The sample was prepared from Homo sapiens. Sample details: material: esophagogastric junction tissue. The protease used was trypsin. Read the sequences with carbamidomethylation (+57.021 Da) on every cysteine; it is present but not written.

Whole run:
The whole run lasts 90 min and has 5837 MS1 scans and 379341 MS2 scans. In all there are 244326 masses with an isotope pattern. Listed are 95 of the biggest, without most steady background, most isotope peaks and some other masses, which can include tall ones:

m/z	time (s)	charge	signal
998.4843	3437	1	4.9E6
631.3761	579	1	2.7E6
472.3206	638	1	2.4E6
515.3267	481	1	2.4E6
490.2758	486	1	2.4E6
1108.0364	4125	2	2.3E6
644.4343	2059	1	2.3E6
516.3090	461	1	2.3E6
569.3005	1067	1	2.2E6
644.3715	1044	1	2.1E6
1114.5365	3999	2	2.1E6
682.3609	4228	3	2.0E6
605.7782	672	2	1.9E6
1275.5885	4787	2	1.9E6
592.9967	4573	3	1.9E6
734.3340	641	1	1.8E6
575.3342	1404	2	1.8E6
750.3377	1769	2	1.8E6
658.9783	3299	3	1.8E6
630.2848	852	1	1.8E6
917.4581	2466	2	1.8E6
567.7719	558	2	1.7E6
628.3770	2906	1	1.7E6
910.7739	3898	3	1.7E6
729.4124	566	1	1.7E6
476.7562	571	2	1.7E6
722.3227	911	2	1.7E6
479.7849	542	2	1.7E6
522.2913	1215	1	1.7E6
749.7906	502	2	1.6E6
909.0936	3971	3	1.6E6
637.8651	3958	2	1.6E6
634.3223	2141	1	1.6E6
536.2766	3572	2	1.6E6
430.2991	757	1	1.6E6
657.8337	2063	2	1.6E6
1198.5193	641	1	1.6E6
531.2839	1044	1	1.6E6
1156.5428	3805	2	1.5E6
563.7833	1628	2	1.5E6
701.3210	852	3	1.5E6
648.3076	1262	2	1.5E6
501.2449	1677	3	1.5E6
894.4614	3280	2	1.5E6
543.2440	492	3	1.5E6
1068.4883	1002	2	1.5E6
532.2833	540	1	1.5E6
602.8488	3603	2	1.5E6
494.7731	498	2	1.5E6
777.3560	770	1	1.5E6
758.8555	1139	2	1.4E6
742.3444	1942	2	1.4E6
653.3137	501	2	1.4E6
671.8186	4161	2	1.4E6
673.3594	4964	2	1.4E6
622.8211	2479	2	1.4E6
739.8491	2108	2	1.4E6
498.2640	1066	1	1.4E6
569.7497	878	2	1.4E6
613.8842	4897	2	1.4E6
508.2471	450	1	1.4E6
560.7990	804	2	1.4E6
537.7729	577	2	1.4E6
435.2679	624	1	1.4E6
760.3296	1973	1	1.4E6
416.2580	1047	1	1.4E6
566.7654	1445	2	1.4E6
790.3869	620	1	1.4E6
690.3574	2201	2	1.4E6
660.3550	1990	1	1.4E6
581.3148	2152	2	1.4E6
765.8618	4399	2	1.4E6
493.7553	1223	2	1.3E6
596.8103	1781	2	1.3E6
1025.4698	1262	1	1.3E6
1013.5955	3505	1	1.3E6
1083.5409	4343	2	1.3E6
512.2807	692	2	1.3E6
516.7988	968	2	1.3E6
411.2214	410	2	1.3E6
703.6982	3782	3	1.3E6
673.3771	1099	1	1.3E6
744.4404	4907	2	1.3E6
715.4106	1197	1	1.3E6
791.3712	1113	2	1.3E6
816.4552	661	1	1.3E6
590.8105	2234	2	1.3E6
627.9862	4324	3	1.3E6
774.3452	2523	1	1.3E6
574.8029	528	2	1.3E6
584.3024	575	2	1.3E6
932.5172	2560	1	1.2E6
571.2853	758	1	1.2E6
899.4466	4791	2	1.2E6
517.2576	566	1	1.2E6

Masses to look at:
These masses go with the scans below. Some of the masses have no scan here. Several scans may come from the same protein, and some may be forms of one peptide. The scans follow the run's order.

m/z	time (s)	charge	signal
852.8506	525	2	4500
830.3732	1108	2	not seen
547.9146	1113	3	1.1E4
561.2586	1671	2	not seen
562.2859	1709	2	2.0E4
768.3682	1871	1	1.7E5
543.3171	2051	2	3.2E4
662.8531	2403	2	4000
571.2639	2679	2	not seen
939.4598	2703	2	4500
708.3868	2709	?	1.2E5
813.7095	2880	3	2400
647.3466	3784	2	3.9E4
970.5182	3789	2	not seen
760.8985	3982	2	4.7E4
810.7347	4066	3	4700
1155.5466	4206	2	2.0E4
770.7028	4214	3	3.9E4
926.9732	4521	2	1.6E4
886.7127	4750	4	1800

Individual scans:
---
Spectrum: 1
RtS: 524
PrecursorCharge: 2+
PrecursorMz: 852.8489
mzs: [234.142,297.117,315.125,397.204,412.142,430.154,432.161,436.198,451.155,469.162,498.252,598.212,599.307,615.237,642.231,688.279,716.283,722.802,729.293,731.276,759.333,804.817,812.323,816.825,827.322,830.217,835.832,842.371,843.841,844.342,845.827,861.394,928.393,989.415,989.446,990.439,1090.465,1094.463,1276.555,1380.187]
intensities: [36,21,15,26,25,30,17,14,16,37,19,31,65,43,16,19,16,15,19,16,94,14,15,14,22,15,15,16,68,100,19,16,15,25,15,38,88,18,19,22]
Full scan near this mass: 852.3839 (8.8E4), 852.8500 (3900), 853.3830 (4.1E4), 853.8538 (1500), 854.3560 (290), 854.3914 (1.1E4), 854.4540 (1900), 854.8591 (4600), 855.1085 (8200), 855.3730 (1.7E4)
Rank 1: ENADGQTETCTTYSK, 0.99
Annotated peaks:
ion	m/z
y2	234.142
y3	397.204
y4	498.252
y5	599.307
y6	759.333
y8	989.415
y9	1090.465
b3	315.125
b4	430.154
b6	615.237
b7	716.283
y7-H2O	842.371
y13-NH3(2+)	722.802
b3-H2O	297.117
b4-H2O	412.142
b5-H2O	469.162
b6-NH3	598.212
b8-H2O	827.322
parent-H2O(2+)	843.841
parent-NH3(2+)	844.342

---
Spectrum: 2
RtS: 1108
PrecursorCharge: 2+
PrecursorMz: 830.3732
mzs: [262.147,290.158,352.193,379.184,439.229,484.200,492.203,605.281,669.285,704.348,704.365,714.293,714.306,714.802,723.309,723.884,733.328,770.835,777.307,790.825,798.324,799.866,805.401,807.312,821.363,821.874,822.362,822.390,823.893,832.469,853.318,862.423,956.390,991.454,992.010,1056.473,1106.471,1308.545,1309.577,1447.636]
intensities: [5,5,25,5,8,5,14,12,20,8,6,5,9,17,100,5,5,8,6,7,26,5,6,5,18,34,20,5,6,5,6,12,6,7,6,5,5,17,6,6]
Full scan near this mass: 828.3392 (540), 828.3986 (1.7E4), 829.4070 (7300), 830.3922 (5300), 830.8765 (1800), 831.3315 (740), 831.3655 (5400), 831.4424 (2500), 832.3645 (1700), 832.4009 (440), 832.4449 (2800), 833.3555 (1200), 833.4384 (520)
Rank 1: TLHSDDEGTVLDDSR, 0.99
Annotated peaks:
ion	m/z
y2	262.147
y4	492.203
y5	605.281
y6	704.365
y7	805.401
y8	862.423
y9	991.454
y12	1308.545
y13(2+)	723.309
b3	352.193
b4	439.229
b6	669.285
b7	798.324
b9	956.390
y13-H2O(2+)	714.306
y13-NH3(2+)	714.802
y14-H2O(2+)	770.835
parent-H2O(2+)	821.363
parent-NH3(2+)	821.874

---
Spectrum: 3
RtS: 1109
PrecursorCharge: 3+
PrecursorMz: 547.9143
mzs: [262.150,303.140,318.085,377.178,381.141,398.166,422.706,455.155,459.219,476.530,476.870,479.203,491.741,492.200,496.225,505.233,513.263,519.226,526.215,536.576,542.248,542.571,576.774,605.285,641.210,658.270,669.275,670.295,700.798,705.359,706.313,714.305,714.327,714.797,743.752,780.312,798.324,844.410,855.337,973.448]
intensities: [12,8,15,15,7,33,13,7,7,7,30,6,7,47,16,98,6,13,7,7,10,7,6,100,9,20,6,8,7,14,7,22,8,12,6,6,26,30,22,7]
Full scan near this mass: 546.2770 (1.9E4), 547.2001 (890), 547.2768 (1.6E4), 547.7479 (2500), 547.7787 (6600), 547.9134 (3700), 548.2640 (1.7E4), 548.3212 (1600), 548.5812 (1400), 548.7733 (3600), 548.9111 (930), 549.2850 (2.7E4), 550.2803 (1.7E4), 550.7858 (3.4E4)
Against scan 2, this peptide measures about 18.01 Da lighter. The peaks in common include that scan's b6, b7, y2, y4 and y5. Shifted by that mass, divided by the ion's charge: scan 2's y8 to 844.410, y9 to 973.448, y13(2+) to 714.305.
Rank 1: TLHSDDEGT[Dehydrated]VLDDSR, 0.85
Annotated peaks:
ion	m/z
y2	262.150
y3	377.178
y4	492.200
y5	605.285
y5(2+)	303.140
y8	844.410
y8(2+)	422.706
y9	973.448
y13(2+)	714.305
b6	669.275
b7	798.324
b8	855.337
b10(2+)	519.226
b7-H2O	780.312
parent-NH3(3+)	542.248

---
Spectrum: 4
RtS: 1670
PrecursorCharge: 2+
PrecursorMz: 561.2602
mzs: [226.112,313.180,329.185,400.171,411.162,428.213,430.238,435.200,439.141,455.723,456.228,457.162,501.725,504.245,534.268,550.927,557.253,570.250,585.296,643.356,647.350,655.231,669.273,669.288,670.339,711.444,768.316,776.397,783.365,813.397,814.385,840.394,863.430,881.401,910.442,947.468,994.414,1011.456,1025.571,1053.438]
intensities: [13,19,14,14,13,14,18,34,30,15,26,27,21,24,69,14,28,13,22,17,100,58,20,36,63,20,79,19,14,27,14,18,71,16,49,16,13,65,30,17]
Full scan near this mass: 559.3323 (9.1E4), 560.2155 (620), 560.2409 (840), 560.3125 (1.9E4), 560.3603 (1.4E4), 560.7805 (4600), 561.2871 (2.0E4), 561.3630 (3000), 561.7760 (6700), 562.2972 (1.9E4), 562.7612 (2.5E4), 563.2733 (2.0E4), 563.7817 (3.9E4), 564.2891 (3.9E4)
Rank 1: EESELVEMR, 0.99
Annotated peaks:
ion	m/z
y3	435.200
y4	534.268
y5	647.350
y6	776.397
y7	863.430

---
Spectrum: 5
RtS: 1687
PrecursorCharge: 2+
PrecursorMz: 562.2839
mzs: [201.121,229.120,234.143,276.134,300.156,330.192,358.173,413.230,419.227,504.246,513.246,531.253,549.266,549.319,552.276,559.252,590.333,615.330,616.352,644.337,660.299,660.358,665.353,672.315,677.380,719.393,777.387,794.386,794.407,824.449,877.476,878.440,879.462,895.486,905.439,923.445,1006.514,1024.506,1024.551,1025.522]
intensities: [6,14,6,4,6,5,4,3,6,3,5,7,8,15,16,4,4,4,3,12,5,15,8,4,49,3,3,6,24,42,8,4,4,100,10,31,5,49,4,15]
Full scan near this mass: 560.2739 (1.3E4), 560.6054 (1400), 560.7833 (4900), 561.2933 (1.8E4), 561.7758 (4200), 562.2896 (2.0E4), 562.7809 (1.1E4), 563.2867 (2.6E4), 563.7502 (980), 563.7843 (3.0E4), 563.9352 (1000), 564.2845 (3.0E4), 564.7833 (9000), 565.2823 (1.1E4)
Rank 1: VTEELFSGNK, 0.99
Annotated peaks:
ion	m/z
y5	552.276
y6	665.353
y7	794.407
y8	923.445
y9	1024.506
b2	201.121
y7-NH3	777.387
y8-H2O	905.439
y9-NH3(2+)	504.246
Looks chimeric with: VEAFQTTISK [z=2] - y2 234.143, b3 300.156, y5 549.319, y6 677.380, y7 824.449, y8 895.486

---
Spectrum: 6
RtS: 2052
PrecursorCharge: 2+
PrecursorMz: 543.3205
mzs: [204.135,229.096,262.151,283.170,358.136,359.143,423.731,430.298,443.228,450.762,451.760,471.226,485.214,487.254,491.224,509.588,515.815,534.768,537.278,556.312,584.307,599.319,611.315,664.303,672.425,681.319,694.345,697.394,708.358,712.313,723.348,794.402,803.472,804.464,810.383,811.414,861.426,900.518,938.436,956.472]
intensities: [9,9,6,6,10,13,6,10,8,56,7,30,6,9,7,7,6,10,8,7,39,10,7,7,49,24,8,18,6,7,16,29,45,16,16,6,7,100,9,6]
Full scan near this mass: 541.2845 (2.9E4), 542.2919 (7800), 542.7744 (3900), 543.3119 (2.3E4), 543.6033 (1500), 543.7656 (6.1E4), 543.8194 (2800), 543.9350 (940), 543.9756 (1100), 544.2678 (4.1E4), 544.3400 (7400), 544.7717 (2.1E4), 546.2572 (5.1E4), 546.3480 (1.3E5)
Rank 1: GKPMELIIGK, 0.99
Annotated peaks:
ion	m/z
y2	204.135
y4	430.298
y6	672.425
y7	803.472
y8	900.518
y8(2+)	450.762
internal-PMEL	471.226
internal-MELI	487.254
internal-PMELI	584.307
internal-PMELII	697.394

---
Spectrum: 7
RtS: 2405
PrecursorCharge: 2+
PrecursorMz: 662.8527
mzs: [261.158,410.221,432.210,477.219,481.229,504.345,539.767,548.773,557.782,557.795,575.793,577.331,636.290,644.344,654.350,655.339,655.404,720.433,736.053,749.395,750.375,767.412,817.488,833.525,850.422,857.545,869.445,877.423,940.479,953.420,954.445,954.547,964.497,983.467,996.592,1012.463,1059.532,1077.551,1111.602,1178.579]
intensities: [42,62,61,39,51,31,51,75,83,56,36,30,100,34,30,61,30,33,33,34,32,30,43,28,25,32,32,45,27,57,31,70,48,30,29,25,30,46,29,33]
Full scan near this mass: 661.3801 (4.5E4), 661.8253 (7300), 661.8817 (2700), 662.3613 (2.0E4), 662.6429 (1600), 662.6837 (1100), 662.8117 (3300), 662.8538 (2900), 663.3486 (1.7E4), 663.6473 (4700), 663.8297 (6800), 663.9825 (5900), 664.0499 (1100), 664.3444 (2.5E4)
Rank 1: PLCHQLQTVTK, 0.99
Annotated peaks:
ion	m/z
y7	817.488
y8	954.547
y9(2+)	557.782
b5	636.290
b7	877.423
b9	1077.551
b10	1178.579
y9-H2O(2+)	548.773
b8-NH3(2+)	481.229
b9-H2O	1059.532
parent-NH3(2+)	654.350

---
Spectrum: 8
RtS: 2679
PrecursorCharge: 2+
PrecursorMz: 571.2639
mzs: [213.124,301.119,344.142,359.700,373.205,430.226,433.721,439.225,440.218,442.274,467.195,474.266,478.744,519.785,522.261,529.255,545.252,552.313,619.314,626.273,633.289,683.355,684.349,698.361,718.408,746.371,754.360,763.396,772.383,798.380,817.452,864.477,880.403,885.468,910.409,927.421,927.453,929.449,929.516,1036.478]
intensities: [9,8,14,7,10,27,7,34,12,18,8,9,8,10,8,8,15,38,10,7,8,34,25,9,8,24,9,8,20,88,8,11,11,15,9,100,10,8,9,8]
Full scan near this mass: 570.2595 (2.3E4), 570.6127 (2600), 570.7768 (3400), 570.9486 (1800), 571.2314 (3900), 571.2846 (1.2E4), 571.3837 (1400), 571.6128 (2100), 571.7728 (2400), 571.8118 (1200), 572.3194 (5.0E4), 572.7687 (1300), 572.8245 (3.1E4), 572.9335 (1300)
Rank 1: DVEDMITYR, 0.99
Annotated peaks:
ion	m/z
y3	439.225
y4	552.313
y5	683.355
y6	798.380
y7	927.421
b3	344.142
y7-NH3	910.409

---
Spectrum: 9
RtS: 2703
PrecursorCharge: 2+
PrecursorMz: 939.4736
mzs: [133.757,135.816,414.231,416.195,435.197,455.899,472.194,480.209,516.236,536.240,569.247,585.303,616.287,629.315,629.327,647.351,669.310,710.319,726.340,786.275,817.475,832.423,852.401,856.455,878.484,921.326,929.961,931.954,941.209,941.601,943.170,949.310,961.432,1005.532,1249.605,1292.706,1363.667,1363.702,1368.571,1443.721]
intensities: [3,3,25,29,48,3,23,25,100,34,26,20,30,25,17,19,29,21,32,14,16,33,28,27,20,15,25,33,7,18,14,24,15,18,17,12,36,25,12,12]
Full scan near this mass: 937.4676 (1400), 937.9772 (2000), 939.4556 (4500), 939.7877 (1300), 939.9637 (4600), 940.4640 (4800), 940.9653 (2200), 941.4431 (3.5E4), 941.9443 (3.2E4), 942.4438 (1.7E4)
Rank 1: NTSNVIKEESELVEMR, 0.90
Annotated peaks:
ion	m/z
y3	435.197
y5	647.351
y10	1249.605
b5	516.236
b6	629.327
b11(2+)	616.287
b13	1443.721
b15(2+)	852.401
internal-SNVI	414.231

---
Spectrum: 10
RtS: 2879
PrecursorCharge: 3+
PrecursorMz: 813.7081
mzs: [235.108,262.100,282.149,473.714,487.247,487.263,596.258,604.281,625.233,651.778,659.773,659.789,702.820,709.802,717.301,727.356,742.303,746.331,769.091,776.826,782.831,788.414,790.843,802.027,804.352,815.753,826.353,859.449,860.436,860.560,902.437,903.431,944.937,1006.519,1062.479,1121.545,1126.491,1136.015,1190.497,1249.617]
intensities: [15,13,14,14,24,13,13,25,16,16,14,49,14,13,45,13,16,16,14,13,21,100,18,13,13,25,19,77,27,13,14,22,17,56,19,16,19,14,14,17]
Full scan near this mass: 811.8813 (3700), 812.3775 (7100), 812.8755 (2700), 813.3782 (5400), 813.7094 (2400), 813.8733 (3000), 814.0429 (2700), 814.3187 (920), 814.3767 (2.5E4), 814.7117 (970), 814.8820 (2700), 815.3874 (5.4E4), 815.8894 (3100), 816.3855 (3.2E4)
Rank 1: AVCRPGNFCQQDFAGGDIADLK, 0.90
Annotated peaks:
ion	m/z
y8	788.414
y9	859.449
y10	1006.519
y11	1121.545
y12	1249.617
b4	487.247
b8	902.437
b9	1062.479
b10	1190.497
b11(2+)	659.789
b12(2+)	717.301
b13(2+)	790.843
b14(2+)	826.353
y20-NH3(2+)	1126.491

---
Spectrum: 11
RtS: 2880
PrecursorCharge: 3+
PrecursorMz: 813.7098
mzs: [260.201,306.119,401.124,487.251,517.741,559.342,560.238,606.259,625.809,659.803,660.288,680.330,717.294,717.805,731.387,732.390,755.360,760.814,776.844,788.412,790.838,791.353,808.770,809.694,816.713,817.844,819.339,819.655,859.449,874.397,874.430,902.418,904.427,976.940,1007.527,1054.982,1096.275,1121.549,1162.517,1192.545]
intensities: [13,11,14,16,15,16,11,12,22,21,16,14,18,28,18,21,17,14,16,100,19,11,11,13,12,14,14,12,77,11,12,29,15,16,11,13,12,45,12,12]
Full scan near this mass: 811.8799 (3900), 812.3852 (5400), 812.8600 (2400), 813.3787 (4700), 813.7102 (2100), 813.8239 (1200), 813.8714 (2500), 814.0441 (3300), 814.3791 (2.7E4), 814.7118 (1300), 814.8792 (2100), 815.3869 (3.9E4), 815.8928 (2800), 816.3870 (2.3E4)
The same precursor as scan 10 and at about the same time. Shared peaks include that scan's b4, b8, b11(2+), b12(2+), b13(2+), y8, y9 and y11.
Rank 1: AVCRPGNFCQQDFAGGDIADLK, 0.99
Annotated peaks:
ion	m/z
y2	260.201
y5	559.342
y7	731.387
y8	788.412
y9	859.449
y11	1121.549
y18(2+)	976.940
y19(2+)	1054.982
b4	487.251
b7	755.360
b8	902.418
b11(2+)	659.803
b12(2+)	717.294
b13(2+)	790.838
y13-H2O(2+)	680.330
b14-NH3(2+)	817.844
a8	874.430

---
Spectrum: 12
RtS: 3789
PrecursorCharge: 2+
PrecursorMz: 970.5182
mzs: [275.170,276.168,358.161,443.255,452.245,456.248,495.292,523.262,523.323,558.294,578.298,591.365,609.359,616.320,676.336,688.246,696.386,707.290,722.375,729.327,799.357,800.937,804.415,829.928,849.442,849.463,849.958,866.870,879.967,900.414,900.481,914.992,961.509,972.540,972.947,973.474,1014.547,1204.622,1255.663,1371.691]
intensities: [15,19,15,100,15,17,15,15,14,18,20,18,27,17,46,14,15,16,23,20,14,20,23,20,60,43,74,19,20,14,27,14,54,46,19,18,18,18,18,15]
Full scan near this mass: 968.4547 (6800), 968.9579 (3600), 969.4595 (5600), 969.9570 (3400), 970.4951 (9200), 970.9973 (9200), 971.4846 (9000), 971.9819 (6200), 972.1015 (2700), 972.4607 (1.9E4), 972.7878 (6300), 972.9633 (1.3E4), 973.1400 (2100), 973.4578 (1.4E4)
Rank 1: ELPLGVQYHVFVDPAGAK, 0.99
Annotated peaks:
ion	m/z
y3	275.170
y5	443.255
y6	558.294
y8	804.415
y9(2+)	452.245
y15(2+)	800.937
y16(2+)	849.463
b6	609.359
b8	900.481
parent-H2O(2+)	961.509
internal-PLGVQ	495.292
y16(2+)+i	849.958

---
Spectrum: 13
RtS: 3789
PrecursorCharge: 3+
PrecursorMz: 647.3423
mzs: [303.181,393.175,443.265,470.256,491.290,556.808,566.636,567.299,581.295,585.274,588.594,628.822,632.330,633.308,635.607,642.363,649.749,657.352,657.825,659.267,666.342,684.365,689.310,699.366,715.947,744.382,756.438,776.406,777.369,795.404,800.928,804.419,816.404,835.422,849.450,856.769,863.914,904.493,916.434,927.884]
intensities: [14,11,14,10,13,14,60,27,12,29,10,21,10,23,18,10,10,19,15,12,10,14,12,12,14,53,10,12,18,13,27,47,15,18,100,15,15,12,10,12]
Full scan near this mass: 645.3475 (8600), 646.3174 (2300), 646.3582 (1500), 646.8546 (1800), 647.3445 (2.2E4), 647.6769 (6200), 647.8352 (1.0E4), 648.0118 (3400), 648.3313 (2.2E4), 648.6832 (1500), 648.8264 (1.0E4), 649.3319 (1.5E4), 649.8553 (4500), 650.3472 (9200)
The same neutral mass as scan 12, at another charge and at about the same time. Recurring here: scan 12's y5, y8, y15(2+) and y16(2+).
Rank 1: ELPLGVQYHVFVDPAGAK, 0.90
Annotated peaks:
ion	m/z
y5	443.265
y7	657.352
y8	804.419
y12(2+)	666.342
y14(2+)	744.382
y15(2+)	800.928
y16(2+)	849.450
y16(3+)	566.636
y12-NH3(2+)	657.825

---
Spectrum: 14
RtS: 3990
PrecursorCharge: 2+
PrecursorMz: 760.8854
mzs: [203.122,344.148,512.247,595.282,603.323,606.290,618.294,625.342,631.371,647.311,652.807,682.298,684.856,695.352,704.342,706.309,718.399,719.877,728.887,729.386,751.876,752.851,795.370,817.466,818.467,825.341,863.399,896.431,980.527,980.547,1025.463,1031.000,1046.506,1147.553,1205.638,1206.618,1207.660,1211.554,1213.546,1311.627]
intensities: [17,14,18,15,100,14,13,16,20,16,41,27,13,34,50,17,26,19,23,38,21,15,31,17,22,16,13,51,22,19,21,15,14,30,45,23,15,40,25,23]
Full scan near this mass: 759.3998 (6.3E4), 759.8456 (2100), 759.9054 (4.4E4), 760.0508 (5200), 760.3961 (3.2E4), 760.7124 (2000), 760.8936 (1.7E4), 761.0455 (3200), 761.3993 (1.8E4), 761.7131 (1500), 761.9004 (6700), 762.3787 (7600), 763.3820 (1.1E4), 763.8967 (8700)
Rank 1: LPVWETIVCTM[Oxidation]R, 0.99
Annotated peaks:
ion	m/z
y5	682.298
y6	795.370
y7	896.431
y8	1025.463
y9	1211.554
y9(2+)	606.290
y11(2+)	704.342
b5	625.342
y9-CH4SO	1147.553
y10-NH3(2+)	647.311
parent-CH4SO(2+)	728.887
parent-H2O(2+)	751.876
internal-PVWE	512.247
parent-CH4SO(2+)+i	729.386

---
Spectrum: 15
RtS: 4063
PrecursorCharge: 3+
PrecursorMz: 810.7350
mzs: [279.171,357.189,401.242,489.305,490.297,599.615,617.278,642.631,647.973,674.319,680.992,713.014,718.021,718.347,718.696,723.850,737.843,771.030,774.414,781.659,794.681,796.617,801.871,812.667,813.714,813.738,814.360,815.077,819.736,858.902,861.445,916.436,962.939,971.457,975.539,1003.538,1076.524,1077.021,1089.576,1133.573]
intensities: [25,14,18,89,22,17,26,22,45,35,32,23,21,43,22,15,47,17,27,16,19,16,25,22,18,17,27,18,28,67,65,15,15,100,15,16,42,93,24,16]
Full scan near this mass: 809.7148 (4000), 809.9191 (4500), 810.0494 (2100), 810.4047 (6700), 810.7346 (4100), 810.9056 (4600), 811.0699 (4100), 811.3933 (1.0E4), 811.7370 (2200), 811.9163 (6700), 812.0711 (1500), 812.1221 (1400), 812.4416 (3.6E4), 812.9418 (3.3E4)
Rank 1: EHSSLGHADLDALQQNPQPLIF, 0.90
Annotated peaks:
ion	m/z
y2	279.171
y4	489.305
b12(2+)	617.278
b14(2+)	737.843
b15(2+)	801.871
b16(2+)	858.902
b18(2+)	971.457
b20(2+)	1076.524
b18-NH3(2+)	962.939
b20(2+)+i	1077.021

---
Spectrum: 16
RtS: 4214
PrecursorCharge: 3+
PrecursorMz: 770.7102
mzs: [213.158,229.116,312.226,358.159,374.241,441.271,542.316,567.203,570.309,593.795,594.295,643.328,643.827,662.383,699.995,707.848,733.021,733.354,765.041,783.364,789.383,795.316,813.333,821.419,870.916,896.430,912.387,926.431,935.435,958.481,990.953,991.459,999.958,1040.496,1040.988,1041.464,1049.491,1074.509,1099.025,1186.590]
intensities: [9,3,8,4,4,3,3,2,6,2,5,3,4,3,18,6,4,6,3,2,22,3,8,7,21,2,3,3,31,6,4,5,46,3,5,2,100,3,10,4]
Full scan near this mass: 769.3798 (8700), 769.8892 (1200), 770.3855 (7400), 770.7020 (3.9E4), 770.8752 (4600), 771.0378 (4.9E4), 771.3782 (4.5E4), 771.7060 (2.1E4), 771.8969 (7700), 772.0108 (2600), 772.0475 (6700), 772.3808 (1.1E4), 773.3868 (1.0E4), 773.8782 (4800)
Rank 1: LVVEEYYEVLDHCSSILNK, 0.99
Annotated peaks:
ion	m/z
y3	374.241
y7	821.419
y8	958.481
y10	1186.590
y10(2+)	593.795
y11(2+)	643.328
y12(2+)	707.848
y13(2+)	789.383
y14(2+)	870.916
y15(2+)	935.435
y16(2+)	999.958
y17(2+)	1049.491
y17(3+)	699.995
y18(2+)	1099.025
y18(3+)	733.021
b2	213.158
b3	312.226
b4	441.271
b5	570.309
b7	896.430
y15-H2O(2+)	926.431
y16-H2O(2+)	990.953
y16-NH3(2+)	991.459
y17-H2O(2+)	1040.496
y17-NH3(2+)	1040.988
a5	542.316
parent-NH3(3+)	765.041
internal-VE	229.116
internal-VEE	358.159
y11(2+)+i	643.827
y18(3+)+i	733.354

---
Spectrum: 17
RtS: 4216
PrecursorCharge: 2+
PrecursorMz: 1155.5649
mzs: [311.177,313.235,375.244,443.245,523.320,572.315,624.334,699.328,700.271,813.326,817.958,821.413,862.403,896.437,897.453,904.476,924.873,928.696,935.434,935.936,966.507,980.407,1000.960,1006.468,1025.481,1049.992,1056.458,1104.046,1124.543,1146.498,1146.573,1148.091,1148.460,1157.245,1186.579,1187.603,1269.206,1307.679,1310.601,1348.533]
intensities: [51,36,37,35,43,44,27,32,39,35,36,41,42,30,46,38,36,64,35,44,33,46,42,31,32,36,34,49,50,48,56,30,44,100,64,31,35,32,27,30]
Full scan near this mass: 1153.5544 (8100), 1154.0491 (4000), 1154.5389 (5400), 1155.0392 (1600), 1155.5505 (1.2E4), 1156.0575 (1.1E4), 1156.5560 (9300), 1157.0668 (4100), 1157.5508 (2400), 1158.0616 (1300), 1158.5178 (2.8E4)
Same neutral mass as scan 16, at another charge and at about the same time. The peaks in common include scan 16's b7, y7, y10 and y15(2+).
Rank 1: LVVEEYYEVLDHCSSILNK, 0.90
Annotated peaks:
ion	m/z
y7	821.413
y10	1186.579
y15(2+)	935.434
b7	896.437
b8	1025.481
b9	1124.543
y12-NH3(2+)	699.328
y14-NH3(2+)	862.403
y15(2+)+i	935.936

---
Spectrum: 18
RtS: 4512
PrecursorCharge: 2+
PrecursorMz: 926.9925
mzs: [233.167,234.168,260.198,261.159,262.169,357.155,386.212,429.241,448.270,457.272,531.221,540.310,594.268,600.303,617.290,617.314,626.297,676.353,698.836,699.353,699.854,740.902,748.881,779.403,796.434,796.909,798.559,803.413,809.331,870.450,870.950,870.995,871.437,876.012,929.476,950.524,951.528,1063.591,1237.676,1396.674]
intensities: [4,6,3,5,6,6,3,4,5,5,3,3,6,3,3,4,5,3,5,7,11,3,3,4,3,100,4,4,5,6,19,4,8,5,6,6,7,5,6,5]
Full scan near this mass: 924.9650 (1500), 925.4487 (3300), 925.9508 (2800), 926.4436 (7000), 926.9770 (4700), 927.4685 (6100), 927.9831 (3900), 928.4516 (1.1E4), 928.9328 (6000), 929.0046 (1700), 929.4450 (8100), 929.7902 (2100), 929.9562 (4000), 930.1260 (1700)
Rank 1: IFPVCSSLSDSVITSLK, 0.90
Annotated peaks:
ion	m/z
y2	260.198
y4	448.270
y13	1396.674
y13(2+)	698.836
y15(2+)	796.909
y16(2+)	870.450
b2	261.159
b4	457.272
b5	617.314
a2	233.167
internal-PVC	357.155
internal-PVCSS	531.221

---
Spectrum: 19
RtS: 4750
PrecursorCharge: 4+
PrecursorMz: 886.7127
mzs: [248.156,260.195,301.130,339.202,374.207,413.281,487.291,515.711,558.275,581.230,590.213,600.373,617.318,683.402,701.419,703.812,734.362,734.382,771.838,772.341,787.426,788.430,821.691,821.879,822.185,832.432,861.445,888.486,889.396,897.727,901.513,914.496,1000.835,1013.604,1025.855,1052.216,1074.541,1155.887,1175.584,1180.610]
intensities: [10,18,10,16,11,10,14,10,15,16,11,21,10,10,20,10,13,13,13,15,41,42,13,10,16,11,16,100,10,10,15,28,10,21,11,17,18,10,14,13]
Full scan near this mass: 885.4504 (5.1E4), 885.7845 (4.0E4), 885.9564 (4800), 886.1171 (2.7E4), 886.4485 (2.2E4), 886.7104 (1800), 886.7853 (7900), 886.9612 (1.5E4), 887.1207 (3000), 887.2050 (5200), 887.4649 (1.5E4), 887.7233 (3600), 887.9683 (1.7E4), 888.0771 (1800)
Rank 1: FDKPGFTALAHPSSLTIGTTHGVFVLDPFDDLK, 0.60
Annotated peaks:
ion	m/z
y2	260.195
y6	734.362
b25(3+)	861.445

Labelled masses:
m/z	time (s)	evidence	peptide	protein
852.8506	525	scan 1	ENADGQTETCTTYSK	PHAF1
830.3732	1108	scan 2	TLHSDDEGTVLDDSR	AIP
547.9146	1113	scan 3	TLHSDDEGT[Dehydrated]VLDDSR	AIP
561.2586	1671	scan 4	EESELVEMR	FPGT
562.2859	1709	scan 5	VTEELFSGNK	FPGT
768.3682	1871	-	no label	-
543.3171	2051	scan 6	GKPMELIIGK	AIP
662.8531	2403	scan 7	PLCHQLQTVTK	CTNNAL1
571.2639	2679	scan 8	DVEDMITYR	FPGT
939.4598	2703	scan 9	NTSNVIKEESELVEMR	FPGT
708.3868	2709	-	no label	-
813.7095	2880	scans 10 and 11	AVCRPGNFCQQDFAGGDIADLK	FPGT
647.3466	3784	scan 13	ELPLGVQYHVFVDPAGAK	FPGT (or a close relative)
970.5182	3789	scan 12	ELPLGVQYHVFVDPAGAK	FPGT (or a close relative)
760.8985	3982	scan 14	LPVWETIVCTM[Oxidation]R	AIP
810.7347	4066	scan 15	EHSSLGHADLDALQQNPQPLIF	AIP
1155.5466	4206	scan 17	LVVEEYYEVLDHCSSILNK	AIP
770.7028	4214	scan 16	LVVEEYYEVLDHCSSILNK	AIP
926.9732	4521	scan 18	IFPVCSSLSDSVITSLK	FPGT
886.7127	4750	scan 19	FDKPGFTALAHPSSLTIGTTHGVFVLDPFDDLK (uncertain)	FPGT, if the peptide is right

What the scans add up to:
- Scans 2, 3, 6, 14, 15, 16 and 17: 5 peptides of AH receptor-interacting protein (AIP, O00170). These scans cover residues 40-54, 57-66, 70-81, 129-150 and 242-260 of its 330 residues.
- Scans 4, 5, 8, 9, 10, 11, 12, 13 and 18: 7 peptides of Fucose-1-phosphate guanylyltransferase (FPGT, O14772). These scans cover residues 78-95, 254-275, 332-347, 521-530, 540-556 and 585-593 of its 607 residues. 1 of the peptides could also come from a close relative. Scan 19 may belong here too.